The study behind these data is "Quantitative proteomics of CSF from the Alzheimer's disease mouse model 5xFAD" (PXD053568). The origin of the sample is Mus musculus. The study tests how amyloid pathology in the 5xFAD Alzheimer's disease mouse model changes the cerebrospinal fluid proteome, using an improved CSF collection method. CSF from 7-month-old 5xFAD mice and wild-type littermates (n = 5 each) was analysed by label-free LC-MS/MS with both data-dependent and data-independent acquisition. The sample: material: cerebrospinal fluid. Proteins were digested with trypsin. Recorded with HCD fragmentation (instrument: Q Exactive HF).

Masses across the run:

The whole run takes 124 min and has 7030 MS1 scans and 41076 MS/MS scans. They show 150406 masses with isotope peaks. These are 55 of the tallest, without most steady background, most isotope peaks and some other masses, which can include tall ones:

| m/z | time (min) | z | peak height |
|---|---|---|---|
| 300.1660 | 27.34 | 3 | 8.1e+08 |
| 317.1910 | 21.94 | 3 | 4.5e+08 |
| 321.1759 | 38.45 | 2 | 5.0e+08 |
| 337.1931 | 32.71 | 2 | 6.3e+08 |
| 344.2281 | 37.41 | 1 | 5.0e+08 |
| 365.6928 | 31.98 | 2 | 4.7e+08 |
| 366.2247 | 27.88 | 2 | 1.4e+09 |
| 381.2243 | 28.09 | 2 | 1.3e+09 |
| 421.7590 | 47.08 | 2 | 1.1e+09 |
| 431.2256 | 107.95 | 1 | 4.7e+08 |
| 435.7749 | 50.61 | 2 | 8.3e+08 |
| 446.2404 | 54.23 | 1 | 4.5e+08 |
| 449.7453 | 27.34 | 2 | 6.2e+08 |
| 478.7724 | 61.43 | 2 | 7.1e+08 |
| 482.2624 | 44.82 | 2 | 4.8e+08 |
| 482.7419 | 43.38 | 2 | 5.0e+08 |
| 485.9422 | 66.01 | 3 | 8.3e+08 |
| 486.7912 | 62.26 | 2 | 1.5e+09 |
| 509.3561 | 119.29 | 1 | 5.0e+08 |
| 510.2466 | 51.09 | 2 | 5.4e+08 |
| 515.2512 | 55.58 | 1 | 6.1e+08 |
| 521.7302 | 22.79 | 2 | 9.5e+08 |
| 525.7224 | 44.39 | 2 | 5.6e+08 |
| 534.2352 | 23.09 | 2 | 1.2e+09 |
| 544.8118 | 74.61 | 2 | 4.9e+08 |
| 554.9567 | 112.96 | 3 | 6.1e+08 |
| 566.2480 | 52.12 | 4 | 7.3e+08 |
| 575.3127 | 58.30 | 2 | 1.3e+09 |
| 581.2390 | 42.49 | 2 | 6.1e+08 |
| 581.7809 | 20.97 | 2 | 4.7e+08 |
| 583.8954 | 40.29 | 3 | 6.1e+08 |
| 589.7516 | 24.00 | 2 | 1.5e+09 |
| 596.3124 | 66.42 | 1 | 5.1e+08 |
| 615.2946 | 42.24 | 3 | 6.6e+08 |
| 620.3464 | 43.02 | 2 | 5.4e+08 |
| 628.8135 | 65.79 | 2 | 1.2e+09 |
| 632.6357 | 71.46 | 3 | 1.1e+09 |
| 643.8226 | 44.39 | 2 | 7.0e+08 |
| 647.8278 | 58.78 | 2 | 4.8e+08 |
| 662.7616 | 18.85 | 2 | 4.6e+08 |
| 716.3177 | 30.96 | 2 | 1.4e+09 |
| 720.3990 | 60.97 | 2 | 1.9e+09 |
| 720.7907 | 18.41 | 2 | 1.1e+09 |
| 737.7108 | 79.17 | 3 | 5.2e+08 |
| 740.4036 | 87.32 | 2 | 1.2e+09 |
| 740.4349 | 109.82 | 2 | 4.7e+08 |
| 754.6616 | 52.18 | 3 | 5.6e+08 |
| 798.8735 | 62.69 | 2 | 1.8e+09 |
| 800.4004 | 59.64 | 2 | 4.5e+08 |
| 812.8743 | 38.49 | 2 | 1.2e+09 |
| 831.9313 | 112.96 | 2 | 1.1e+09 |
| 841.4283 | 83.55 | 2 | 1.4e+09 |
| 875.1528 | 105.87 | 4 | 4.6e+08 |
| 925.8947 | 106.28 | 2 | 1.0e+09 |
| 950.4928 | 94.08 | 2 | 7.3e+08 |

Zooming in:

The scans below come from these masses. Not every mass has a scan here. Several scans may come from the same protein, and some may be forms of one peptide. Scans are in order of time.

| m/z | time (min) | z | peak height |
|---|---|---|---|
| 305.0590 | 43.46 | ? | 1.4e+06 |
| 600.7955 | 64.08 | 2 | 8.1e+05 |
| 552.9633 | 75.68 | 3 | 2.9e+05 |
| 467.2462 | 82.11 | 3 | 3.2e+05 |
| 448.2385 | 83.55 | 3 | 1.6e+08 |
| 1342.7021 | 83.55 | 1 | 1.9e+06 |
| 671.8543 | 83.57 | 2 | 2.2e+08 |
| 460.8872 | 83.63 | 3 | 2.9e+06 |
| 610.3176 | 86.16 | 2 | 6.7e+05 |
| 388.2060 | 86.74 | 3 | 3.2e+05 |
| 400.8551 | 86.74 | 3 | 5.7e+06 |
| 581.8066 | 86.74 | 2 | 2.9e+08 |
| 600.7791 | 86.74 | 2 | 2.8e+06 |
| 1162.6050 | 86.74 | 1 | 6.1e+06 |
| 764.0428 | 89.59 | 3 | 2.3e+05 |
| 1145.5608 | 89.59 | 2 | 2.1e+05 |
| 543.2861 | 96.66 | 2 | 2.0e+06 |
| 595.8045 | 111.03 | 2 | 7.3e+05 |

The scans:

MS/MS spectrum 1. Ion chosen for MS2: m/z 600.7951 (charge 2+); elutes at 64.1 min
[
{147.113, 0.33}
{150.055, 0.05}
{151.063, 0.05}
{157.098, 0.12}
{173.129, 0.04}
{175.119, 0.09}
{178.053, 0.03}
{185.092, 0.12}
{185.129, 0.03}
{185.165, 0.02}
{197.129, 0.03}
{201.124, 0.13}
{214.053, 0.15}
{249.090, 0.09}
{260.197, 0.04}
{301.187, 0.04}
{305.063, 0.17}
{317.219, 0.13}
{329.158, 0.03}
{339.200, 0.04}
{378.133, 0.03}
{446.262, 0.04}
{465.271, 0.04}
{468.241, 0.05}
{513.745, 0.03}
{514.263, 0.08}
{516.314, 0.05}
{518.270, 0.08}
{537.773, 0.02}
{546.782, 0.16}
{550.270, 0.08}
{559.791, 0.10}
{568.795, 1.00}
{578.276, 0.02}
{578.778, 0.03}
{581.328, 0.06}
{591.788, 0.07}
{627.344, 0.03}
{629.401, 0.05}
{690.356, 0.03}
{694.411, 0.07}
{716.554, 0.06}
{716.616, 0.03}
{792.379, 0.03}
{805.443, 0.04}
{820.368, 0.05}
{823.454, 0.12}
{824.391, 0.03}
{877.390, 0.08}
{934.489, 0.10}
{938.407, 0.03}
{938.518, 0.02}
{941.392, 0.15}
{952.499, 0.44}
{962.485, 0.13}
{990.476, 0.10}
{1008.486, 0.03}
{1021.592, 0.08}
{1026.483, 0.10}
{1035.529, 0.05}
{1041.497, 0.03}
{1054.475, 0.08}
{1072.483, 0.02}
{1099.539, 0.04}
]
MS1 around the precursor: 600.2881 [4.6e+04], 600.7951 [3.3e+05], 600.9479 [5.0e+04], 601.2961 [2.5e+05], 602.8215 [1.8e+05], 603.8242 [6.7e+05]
Hits:
* TM(ox)EEILEGLK and a sodium ion in place of a proton (+21.982 Da), position not fixed by the fragments (0.90)
From: Serine protease inhibitor A3K (Serpina3k, P07759)
Marked peaks: 147.113 is y1; 185.092 is b2-CH4SO; 249.090 is b2; 260.197 is y2; 317.219 is y3; 339.200 is y6-NH3++; 378.133 is b3; 468.241 is y4; 518.270 is y9-CH4SO++; 550.270 is y9++; 568.795 is precursor-CH4SO++; 581.328 is y5; 591.788 is precursor-H2O++; 694.411 is y6; 805.443 is y7-H2O; 820.368 is b7-CH4SO; 823.454 is y7; 877.390 is b8-CH4SO; 934.489 is y8-H2O; 941.392 is b8; 952.499 is y8; 990.476 is b9-CH4SO; 1026.483 is a9; 1035.529 is y9-CH4SO; 1054.475 is b9; 1099.539 is y9

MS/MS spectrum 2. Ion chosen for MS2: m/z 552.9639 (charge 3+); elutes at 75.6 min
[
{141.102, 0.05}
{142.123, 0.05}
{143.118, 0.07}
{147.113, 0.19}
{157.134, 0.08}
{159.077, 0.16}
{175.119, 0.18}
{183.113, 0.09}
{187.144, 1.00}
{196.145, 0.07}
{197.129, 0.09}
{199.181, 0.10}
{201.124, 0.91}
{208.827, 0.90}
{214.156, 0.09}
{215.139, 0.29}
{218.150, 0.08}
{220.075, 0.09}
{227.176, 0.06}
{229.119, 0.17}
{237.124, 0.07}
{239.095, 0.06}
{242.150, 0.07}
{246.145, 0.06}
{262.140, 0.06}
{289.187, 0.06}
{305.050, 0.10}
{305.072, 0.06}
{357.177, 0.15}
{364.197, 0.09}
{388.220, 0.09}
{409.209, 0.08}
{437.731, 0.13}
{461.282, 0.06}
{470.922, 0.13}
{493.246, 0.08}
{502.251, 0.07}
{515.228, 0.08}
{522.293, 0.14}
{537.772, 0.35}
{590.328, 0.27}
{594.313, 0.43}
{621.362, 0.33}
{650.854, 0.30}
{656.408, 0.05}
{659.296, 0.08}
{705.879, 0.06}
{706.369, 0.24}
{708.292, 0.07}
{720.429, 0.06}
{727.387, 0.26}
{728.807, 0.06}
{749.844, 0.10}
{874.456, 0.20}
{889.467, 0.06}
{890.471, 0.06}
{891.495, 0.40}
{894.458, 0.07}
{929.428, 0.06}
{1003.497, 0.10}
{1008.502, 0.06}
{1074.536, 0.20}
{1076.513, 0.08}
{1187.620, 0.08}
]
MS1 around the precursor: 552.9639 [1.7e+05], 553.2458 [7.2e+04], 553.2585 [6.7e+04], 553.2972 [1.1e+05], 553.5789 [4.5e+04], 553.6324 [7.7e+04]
Hits:
* DLQILAEFHEK(cam)TR (0.70)
From: Serine protease inhibitor A3K (Serpina3k, P07759) (or a close relative), if the peptide is right
Marked peaks: 175.119 is y1; 199.181 is internal IL-CO; 201.124 is a2; 214.156 is internal LQ-CO; 227.176 is internal IL; 229.119 is b2; 242.150 is internal LQ; 357.177 is b3; 364.197 is y5++; 437.731 is y6++; 461.282 is y3; 493.246 is y7-H2O++; 502.251 is y7++; 537.772 is y8++; 590.328 is y4; 594.313 is y9++; 650.854 is y10++; 705.879 is y11-H2O++; 706.369 is y11-NH3++; 727.387 is y5; 874.456 is y6; 1003.497 is y7; 1074.536 is y8; 1187.620 is y9

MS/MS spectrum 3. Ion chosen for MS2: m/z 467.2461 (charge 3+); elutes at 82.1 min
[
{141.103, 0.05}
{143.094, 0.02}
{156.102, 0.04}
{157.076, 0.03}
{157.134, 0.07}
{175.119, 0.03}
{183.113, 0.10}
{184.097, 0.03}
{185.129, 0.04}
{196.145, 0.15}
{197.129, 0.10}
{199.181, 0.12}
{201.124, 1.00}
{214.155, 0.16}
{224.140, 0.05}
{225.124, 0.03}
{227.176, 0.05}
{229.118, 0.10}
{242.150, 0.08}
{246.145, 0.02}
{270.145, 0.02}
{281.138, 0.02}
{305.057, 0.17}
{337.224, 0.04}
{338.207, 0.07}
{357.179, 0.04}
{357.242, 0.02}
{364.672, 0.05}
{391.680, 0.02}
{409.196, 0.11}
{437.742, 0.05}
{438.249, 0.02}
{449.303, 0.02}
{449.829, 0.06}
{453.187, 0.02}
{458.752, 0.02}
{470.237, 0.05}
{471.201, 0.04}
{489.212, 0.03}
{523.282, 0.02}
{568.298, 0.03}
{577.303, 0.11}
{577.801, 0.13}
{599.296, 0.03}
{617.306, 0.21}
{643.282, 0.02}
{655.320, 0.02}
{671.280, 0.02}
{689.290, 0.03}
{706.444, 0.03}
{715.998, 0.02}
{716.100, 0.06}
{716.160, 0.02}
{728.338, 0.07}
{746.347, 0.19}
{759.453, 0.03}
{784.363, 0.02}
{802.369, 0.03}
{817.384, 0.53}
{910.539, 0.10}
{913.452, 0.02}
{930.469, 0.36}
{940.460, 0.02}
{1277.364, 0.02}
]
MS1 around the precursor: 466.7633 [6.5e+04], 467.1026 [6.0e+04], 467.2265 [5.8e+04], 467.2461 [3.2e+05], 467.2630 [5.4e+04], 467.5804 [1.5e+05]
Hits:
* DLQILAEFH(cam)EK (0.60)
* DLQILAEFHE(cam)K (0.10)
Positional isomers that this scan does not fully resolve.
From: Serine protease inhibitor A3K (Serpina3k, P07759) (or a close relative), if the peptide is right
Marked peaks (best match): 157.134 is internal LA-CO; 185.129 is internal LA; 199.181 is internal IL-CO; 201.124 is a2; 214.155 is internal LQ-CO; 227.176 is internal IL; 229.118 is b2; 242.150 is internal LQ; 357.179 is b3; 364.672 is y5-H2O++; 409.196 is y6++; 453.187 is internal EFH(cam)-H2O; 470.237 is y3; 471.201 is internal EFH(cam); 577.303 is y9-H2O++; 577.801 is y9-NH3++; 599.296 is y4-H2O; 617.306 is y4; 728.338 is y5-H2O; 746.347 is y5; 817.384 is y6; 930.469 is y7

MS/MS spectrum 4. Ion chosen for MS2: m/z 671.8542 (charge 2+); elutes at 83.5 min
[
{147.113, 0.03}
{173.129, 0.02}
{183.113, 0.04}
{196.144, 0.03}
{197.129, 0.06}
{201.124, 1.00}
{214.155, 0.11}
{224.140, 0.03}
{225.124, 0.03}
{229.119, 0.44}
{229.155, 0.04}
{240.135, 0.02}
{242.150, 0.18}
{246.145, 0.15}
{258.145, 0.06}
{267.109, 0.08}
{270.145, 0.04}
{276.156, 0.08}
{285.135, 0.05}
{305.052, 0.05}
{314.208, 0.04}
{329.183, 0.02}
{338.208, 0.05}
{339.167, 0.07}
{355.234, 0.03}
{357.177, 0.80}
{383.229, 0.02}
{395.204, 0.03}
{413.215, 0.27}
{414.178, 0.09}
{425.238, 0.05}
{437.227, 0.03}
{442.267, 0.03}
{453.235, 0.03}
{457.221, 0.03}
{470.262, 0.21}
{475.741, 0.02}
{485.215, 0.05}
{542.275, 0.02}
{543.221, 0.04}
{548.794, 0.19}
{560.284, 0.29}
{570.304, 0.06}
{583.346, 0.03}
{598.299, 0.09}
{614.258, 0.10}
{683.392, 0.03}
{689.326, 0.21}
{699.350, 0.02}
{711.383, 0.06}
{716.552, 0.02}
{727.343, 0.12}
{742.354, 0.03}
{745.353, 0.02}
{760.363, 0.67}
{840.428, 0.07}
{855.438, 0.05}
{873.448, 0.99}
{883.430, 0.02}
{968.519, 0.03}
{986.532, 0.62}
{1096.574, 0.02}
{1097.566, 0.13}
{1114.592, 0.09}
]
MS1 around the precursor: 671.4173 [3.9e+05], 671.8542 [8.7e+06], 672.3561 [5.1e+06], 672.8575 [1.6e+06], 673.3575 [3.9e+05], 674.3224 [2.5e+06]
Hits:
* DLQILAEFHEK (0.99)
From: Serine protease inhibitor A3K (Serpina3k, P07759) (or a close relative)
Marked peaks: 147.113 is y1; 201.124 is a2; 214.155 is internal LQ-CO; 229.119 is b2; 242.150 is internal LQ; 258.145 is y2-H2O; 267.109 is internal HE; 276.156 is y2; 285.135 is internal FH; 329.183 is a3; 339.167 is b3-H2O; 355.234 is internal LQI; 357.177 is b3; 395.204 is y3-H2O; 413.215 is y3; 414.178 is internal EFH; 437.227 is y7++; 442.267 is a4; 453.235 is b4-NH3; 470.262 is b4; 485.215 is internal AEFH; 542.275 is y4-H2O; 543.221 is internal EFHE; 548.794 is y9-H2O++; 560.284 is y4; 583.346 is b5; 689.326 is y5; 742.354 is y6-H2O; 760.363 is y6; 855.438 is y7-H2O; 873.448 is y7; 968.519 is y8-H2O; 986.532 is y8; 1096.574 is y9-H2O; 1097.566 is y9-NH3; 1114.592 is y9

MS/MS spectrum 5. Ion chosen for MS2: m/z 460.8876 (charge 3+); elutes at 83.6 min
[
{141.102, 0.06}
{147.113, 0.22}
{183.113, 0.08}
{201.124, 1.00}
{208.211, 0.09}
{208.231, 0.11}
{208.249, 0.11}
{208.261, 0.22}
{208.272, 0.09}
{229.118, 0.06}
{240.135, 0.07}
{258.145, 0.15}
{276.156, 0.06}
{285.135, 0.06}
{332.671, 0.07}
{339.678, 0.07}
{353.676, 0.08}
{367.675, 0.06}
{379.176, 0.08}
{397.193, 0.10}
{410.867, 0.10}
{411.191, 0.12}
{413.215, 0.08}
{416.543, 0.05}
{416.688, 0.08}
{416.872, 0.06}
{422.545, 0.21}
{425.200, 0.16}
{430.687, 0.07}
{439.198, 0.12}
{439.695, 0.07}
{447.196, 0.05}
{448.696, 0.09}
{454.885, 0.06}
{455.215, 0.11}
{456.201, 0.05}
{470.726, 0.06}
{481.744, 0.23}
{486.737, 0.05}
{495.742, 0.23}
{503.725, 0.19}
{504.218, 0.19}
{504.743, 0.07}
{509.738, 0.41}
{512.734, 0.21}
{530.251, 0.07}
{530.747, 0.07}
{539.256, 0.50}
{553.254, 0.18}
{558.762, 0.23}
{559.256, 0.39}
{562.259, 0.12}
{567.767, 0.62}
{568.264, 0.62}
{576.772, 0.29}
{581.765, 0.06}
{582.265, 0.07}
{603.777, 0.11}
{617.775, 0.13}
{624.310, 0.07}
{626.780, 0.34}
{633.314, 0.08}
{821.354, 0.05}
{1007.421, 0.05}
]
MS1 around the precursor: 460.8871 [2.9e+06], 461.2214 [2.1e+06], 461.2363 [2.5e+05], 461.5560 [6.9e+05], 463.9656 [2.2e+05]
Compared with scan 4, the neutral mass is about 37.95 Da heavier. The peaks in common include scan 4's b2, y1, y2 and y3. Shifted by that mass, divided by the ion's charge: that scan's y7++ to 456.201.
Hits:
* DLQILAEFHEK + a calcium ion in place of two protons (+37.947 Da) (site open) (0.90)
From: Serine protease inhibitor A3K (Serpina3k, P07759) (or a close relative)
Marked peaks: 147.113 is y1; 201.124 is a2; 229.118 is b2; 258.145 is y2-H2O; 276.156 is y2; 285.135 is internal FH; 413.215 is y3; 422.545 is y10+++; 447.196 is y7-H2O++; 454.885 is precursor-H2O+++; 455.215 is precursor-NH3+++; 456.201 is y7++; 553.254 is b9++; 567.767 is y9-H2O++; 568.264 is y9-NH3++; 576.772 is y9++; 617.775 is b10++; 624.310 is y10-H2O++; 633.314 is y10++

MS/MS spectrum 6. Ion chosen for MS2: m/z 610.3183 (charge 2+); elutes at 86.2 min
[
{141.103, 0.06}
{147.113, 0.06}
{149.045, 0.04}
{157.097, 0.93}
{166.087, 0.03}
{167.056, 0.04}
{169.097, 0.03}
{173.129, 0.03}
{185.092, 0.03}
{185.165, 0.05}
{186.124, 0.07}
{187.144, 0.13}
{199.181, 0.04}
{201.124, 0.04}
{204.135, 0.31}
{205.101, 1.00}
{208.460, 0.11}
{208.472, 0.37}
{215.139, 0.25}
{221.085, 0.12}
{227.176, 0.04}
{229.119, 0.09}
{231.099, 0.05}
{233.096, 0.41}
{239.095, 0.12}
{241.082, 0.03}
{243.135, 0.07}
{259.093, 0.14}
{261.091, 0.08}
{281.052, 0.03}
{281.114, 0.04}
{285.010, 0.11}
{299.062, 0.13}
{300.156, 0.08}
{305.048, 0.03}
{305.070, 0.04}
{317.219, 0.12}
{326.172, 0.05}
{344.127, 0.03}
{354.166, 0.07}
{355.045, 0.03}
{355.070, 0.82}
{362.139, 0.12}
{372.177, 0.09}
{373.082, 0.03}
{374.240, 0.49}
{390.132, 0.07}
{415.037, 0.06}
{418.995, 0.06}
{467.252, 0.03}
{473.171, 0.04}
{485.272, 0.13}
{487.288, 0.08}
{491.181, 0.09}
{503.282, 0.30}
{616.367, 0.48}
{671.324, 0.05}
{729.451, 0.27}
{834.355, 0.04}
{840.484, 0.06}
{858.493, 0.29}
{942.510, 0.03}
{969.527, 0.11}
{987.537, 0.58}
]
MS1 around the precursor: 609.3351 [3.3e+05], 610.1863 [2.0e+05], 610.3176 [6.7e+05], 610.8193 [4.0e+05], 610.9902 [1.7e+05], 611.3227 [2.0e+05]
Hits:
* TMEEILEGLK(cam) (0.75)
From: Serine protease inhibitor A3K (Serpina3k, P07759), if the peptide is right
Marked peaks: 186.124 is y1-H2O; 199.181 is internal IL-CO; 204.135 is y1; 205.101 is a2; 215.139 is internal EI-CO; 227.176 is internal IL; 231.099 is internal EE-CO; 233.096 is b2; 241.082 is internal EE-H2O; 243.135 is internal EI; 259.093 is internal EE; 261.091 is internal ME; 300.156 is internal LEG; 317.219 is y2; 344.127 is b3-H2O; 354.166 is internal EEI-H2O; 362.139 is b3; 372.177 is internal EEI; 374.240 is y3; 390.132 is internal MEE; 473.171 is b4-H2O; 485.272 is y4-H2O; 491.181 is b4; 503.282 is y4; 616.367 is y5; 729.451 is y6; 840.484 is y7-H2O; 858.493 is y7; 969.527 is y8-H2O; 987.537 is y8

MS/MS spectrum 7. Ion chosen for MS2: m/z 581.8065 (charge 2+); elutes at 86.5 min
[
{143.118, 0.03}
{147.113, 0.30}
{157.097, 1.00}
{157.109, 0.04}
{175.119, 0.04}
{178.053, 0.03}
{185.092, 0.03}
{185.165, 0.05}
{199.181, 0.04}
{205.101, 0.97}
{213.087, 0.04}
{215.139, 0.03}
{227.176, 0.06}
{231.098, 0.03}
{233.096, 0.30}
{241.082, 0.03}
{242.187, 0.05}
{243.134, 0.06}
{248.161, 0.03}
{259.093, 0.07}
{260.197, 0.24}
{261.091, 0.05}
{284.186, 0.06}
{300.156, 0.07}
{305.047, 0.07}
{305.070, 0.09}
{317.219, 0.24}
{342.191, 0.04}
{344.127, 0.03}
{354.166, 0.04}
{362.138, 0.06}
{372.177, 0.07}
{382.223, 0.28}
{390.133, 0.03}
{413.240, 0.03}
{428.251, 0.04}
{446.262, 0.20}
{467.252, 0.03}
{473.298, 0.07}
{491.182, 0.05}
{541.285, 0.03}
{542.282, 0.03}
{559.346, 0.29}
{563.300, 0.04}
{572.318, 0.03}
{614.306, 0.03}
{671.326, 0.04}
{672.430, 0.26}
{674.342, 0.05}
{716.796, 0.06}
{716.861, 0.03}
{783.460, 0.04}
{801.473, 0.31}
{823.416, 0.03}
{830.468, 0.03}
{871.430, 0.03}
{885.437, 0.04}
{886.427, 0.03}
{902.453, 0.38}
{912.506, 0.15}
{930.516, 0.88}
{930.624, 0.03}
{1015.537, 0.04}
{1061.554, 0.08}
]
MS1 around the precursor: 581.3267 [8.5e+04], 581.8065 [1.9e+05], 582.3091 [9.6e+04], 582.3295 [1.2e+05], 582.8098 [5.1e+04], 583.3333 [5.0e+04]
Relative to scan 1, this peptide measures about 37.98 Da lighter. The peaks in common include that scan's y1, y2 and y3. Moved by the same mass: scan 1's y9 to 1061.554.
Hits:
* TMEEILEGLK (0.99)
From: Serine protease inhibitor A3K (Serpina3k, P07759)
Marked peaks: 147.113 is y1; 199.181 is internal IL-CO; 205.101 is a2; 215.139 is internal EI-CO; 227.176 is internal IL; 231.098 is internal EE-CO; 233.096 is b2; 241.082 is internal EE-H2O; 242.187 is y2-H2O; 243.134 is internal EI; 259.093 is internal EE; 260.197 is y2; 261.091 is internal ME; 300.156 is internal LEG; 317.219 is y3; 344.127 is b3-H2O; 354.166 is internal EEI-H2O; 362.138 is b3; 372.177 is internal EEI; 390.133 is internal MEE; 413.240 is internal ILEG; 428.251 is y4-H2O; 446.262 is y4; 491.182 is b4; 559.346 is y5; 672.430 is y6; 783.460 is y7-H2O; 801.473 is y7; 912.506 is y8-H2O; 930.516 is y8; 1061.554 is y9

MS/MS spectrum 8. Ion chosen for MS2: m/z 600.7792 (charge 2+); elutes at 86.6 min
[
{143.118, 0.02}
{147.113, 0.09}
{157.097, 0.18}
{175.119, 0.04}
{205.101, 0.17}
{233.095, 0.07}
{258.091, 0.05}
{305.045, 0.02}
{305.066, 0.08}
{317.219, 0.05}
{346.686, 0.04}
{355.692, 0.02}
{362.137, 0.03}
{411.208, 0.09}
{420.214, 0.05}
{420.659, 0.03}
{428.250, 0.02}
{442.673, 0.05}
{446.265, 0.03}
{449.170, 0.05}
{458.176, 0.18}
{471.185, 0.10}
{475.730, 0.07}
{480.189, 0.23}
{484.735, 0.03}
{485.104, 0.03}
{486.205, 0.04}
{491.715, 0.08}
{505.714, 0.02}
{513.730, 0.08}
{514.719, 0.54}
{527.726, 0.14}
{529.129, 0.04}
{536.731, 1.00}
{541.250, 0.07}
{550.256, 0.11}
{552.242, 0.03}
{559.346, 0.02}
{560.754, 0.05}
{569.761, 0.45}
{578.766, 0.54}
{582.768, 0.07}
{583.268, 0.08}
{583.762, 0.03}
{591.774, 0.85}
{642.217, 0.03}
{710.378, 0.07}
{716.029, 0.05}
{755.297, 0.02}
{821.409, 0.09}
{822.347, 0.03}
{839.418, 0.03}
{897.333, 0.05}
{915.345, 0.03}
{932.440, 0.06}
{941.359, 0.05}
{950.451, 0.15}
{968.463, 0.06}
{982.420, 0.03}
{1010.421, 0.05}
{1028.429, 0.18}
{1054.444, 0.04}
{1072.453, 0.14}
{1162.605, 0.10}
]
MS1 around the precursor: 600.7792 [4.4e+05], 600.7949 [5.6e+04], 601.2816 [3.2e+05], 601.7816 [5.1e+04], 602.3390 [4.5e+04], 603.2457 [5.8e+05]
Against scan 7, the neutral mass is about 37.95 Da heavier. The peaks in common include scan 7's b2, b3, y1, y3, y4 and y5. Shifted by that mass: scan 7's b4 to 529.129, y7 to 839.418, y8 to 968.463.
Hits:
* TMEEILEGLK, carrying a calcium ion in place of two protons (+37.947 Da) at an undetermined site (0.90)
From: Serine protease inhibitor A3K (Serpina3k, P07759)
Marked peaks: 147.113 is y1; 205.101 is a2; 233.095 is b2; 317.219 is y3; 362.137 is b3; 411.208 is y7-H2O++; 420.214 is y7++; 428.250 is y4-H2O; 446.265 is y4; 475.730 is y8-H2O++; 484.735 is y8++; 529.129 is b4; 541.250 is y9-H2O++; 550.256 is y9++; 559.346 is y5; 591.774 is precursor-H2O++; 642.217 is b5; 755.297 is b6; 821.409 is y7-H2O; 839.418 is y7; 941.359 is b8; 950.451 is y8-H2O; 968.463 is y8; 1054.444 is b9

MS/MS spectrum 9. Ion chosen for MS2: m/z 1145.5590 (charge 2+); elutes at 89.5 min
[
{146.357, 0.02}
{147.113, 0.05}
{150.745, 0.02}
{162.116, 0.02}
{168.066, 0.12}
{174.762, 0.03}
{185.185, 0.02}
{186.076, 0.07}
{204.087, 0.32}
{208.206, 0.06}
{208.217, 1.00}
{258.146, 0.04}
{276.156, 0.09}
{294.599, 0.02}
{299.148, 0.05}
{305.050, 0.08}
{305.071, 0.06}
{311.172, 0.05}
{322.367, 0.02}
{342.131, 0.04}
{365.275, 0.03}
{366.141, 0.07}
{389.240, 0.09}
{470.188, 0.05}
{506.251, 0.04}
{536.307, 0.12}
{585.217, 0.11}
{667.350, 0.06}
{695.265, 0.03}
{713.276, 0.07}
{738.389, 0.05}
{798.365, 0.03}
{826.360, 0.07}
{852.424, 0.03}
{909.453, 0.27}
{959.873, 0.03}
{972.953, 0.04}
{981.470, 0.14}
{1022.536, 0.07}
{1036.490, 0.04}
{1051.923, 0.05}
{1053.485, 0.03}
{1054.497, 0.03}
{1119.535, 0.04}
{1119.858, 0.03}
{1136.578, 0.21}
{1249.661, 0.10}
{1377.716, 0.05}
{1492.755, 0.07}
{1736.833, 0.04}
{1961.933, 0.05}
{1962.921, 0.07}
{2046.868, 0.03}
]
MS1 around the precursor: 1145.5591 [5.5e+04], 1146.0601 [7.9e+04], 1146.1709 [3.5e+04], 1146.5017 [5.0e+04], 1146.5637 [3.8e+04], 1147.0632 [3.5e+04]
Hits:
* LSQPEDQDQINIGNAMFIEK (0.99)
From: Serine protease inhibitor A3K (Serpina3k, P07759) (or a close relative)
Marked peaks: 147.113 is y1; 258.146 is y2-H2O; 276.156 is y2; 311.172 is b3-H2O; 342.131 is internal PED; 389.240 is y3; 470.188 is internal QPED; 536.307 is y4; 585.217 is internal PEDQD; 667.350 is y5; 713.276 is internal PEDQDQ; 738.389 is y6; 798.365 is b7; 852.424 is y7; 909.453 is y8; 972.953 is y17-NH3++; 981.470 is y17++; 1022.536 is y9; 1036.490 is y18-H2O++; 1136.578 is y10; 1249.661 is y11; 1377.716 is y12; 1492.755 is y13; 1961.933 is y17; 1962.921 is y17 isotope

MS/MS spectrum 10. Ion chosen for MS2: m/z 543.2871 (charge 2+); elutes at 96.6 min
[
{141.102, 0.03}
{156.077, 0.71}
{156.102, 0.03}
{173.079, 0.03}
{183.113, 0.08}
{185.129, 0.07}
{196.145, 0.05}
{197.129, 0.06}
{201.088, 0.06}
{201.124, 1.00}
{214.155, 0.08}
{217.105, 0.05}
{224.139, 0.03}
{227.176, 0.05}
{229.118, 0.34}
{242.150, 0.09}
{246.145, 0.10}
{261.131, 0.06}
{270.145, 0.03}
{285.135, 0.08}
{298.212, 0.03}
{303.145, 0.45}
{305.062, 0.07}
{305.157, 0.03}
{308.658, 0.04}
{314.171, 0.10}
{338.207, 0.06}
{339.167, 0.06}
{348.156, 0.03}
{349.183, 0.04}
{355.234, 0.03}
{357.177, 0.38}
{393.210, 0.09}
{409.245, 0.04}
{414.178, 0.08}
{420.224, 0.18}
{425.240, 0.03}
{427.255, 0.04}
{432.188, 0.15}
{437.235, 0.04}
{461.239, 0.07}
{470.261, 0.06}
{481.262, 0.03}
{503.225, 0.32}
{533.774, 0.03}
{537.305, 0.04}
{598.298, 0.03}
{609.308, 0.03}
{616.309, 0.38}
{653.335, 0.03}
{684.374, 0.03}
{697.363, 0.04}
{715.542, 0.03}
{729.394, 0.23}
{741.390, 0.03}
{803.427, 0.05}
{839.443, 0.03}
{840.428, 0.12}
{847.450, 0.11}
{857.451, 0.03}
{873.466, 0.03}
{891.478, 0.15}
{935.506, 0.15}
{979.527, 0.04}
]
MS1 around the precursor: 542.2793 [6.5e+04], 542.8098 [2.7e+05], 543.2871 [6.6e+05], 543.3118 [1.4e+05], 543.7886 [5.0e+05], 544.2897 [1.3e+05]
Compared with scan 4, this peptide measures about 257.13 Da lighter. The peaks in common include scan 4's b2, b3 and b4. Moved by the same mass: that scan's y3 to 156.077 (y1 here), y4 to 303.145 (y2 here), y5 to 432.188 (y3 here), y6 to 503.225 (y4 here), y7 to 616.309 (y5 here).
Hits:
* DLQILAEFH (0.99)
From: Serine protease inhibitor A3K (Serpina3k, P07759) (or a close relative)
Marked peaks: 156.077 is y1; 185.129 is internal LA; 201.088 is internal AE; 201.124 is a2; 214.155 is internal LQ-CO; 227.176 is internal IL; 229.118 is b2; 242.150 is internal LQ; 285.135 is y2-H2O; 298.212 is internal ILA; 303.145 is y2; 308.658 is y5++; 314.171 is internal LAE; 339.167 is b3-H2O; 348.156 is internal AEF; 355.234 is internal LQI; 357.177 is b3; 414.178 is y3-H2O; 420.224 is y7-H2O++; 427.255 is internal ILAE; 432.188 is y3; 461.239 is internal LAEF; 470.261 is b4; 503.225 is y4; 598.298 is y5-H2O; 616.309 is y5; 729.394 is y6; 839.443 is y7-H2O; 840.428 is y7-NH3; 857.451 is y7

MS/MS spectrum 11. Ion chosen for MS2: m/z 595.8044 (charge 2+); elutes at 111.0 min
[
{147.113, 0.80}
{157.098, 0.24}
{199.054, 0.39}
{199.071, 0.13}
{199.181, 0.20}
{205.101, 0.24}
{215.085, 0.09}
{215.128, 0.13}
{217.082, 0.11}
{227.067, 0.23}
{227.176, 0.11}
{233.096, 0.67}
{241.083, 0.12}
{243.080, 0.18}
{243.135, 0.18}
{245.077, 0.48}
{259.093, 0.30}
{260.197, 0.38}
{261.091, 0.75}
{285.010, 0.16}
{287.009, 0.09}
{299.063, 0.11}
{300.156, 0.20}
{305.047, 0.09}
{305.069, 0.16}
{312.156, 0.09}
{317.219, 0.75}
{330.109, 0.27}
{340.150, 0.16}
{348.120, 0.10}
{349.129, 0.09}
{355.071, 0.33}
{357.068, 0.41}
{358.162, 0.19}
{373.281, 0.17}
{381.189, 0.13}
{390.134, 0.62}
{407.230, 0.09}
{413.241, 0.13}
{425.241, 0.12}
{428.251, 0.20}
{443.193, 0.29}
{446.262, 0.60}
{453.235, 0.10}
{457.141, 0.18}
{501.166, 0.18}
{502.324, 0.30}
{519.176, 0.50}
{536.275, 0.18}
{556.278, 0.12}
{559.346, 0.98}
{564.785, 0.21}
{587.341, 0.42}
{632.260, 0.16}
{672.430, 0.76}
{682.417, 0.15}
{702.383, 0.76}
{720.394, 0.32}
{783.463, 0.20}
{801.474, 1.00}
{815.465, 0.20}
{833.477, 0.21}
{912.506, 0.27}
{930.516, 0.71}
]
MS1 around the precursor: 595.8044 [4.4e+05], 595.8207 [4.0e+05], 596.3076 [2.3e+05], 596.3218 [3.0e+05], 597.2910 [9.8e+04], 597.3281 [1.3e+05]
Relative to scan 7, this peptide measures about 28.00 Da heavier. Shared peaks include scan 7's y1, y2, y3, y4, y5, y6, y7 and y8. Moved by the same mass: scan 7's b2 to 261.091, b3 to 390.134, b4 to 519.176.
Hits:
* (fo)-TMEEILEGLK (0.90)
From: Serine protease inhibitor A3K (Serpina3k, P07759)
Marked peaks: 147.113 is y1; 199.181 is internal IL-CO; 227.176 is internal IL; 233.096 is a2; 241.083 is internal EE-H2O; 243.080 is b2-H2O; 243.135 is internal EI; 259.093 is internal EE; 260.197 is y2; 261.091 is b2; 300.156 is internal LEG; 317.219 is y3; 390.134 is b3; 413.241 is internal ILEG; 428.251 is y4-H2O; 446.262 is y4; 501.166 is b4-H2O; 519.176 is b4; 559.346 is y5; 632.260 is b5; 672.430 is y6; 783.463 is y7-H2O; 801.474 is y7; 912.506 is y8-H2O; 930.516 is y8

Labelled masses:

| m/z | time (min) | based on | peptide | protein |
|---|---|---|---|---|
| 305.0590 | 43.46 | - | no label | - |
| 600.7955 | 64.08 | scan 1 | TM(ox)EEILEGLK plus a sodium ion in place of a proton (+21.982 Da), site not determined | Serpina3k |
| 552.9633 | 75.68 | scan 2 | DLQILAEFHEK(cam)TR (uncertain) | Serpina3k (or a close relative), if the peptide is right |
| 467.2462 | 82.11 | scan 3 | DLQILAEFH(cam)EK (uncertain) | Serpina3k (or a close relative), if the peptide is right |
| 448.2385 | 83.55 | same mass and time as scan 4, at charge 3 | DLQILAEFHEK | Serpina3k (or a close relative) |
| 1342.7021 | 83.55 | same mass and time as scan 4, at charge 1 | DLQILAEFHEK | Serpina3k (or a close relative) |
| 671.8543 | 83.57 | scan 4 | DLQILAEFHEK | Serpina3k (or a close relative) |
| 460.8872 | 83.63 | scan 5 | DLQILAEFHEK with a calcium ion in place of two protons (+37.947 Da); the site is not settled | Serpina3k (or a close relative) |
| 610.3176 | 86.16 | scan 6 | TMEEILEGLK(cam) (uncertain) | Serpina3k, if the peptide is right |
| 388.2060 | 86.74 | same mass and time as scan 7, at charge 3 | TMEEILEGLK | Serpina3k |
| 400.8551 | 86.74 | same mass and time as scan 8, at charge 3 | TMEEILEGLK + a calcium ion in place of two protons (+37.947 Da) (site open) | Serpina3k |
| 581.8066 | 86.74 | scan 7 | TMEEILEGLK | Serpina3k |
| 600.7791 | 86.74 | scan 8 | TMEEILEGLK, carrying a calcium ion in place of two protons (+37.947 Da) at an undetermined site | Serpina3k |
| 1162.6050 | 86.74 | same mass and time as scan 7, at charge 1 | TMEEILEGLK | Serpina3k |
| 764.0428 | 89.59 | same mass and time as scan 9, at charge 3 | LSQPEDQDQINIGNAMFIEK | Serpina3k (or a close relative) |
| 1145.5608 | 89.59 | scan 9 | LSQPEDQDQINIGNAMFIEK | Serpina3k (or a close relative) |
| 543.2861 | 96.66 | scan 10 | DLQILAEFH | Serpina3k (or a close relative) |
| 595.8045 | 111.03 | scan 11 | (fo)-TMEEILEGLK | Serpina3k |

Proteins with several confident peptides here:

- Scans 1, 4, 5, 7, 8, 9, 10 and 11: 4 peptides of Serine protease inhibitor A3K (Serpina3k, P07759). These scans cover residues 94-103 and 125-155 of its 418 residues. 3 of the peptides could also come from a close relative. Scans 2, 3 and 6 may belong here too.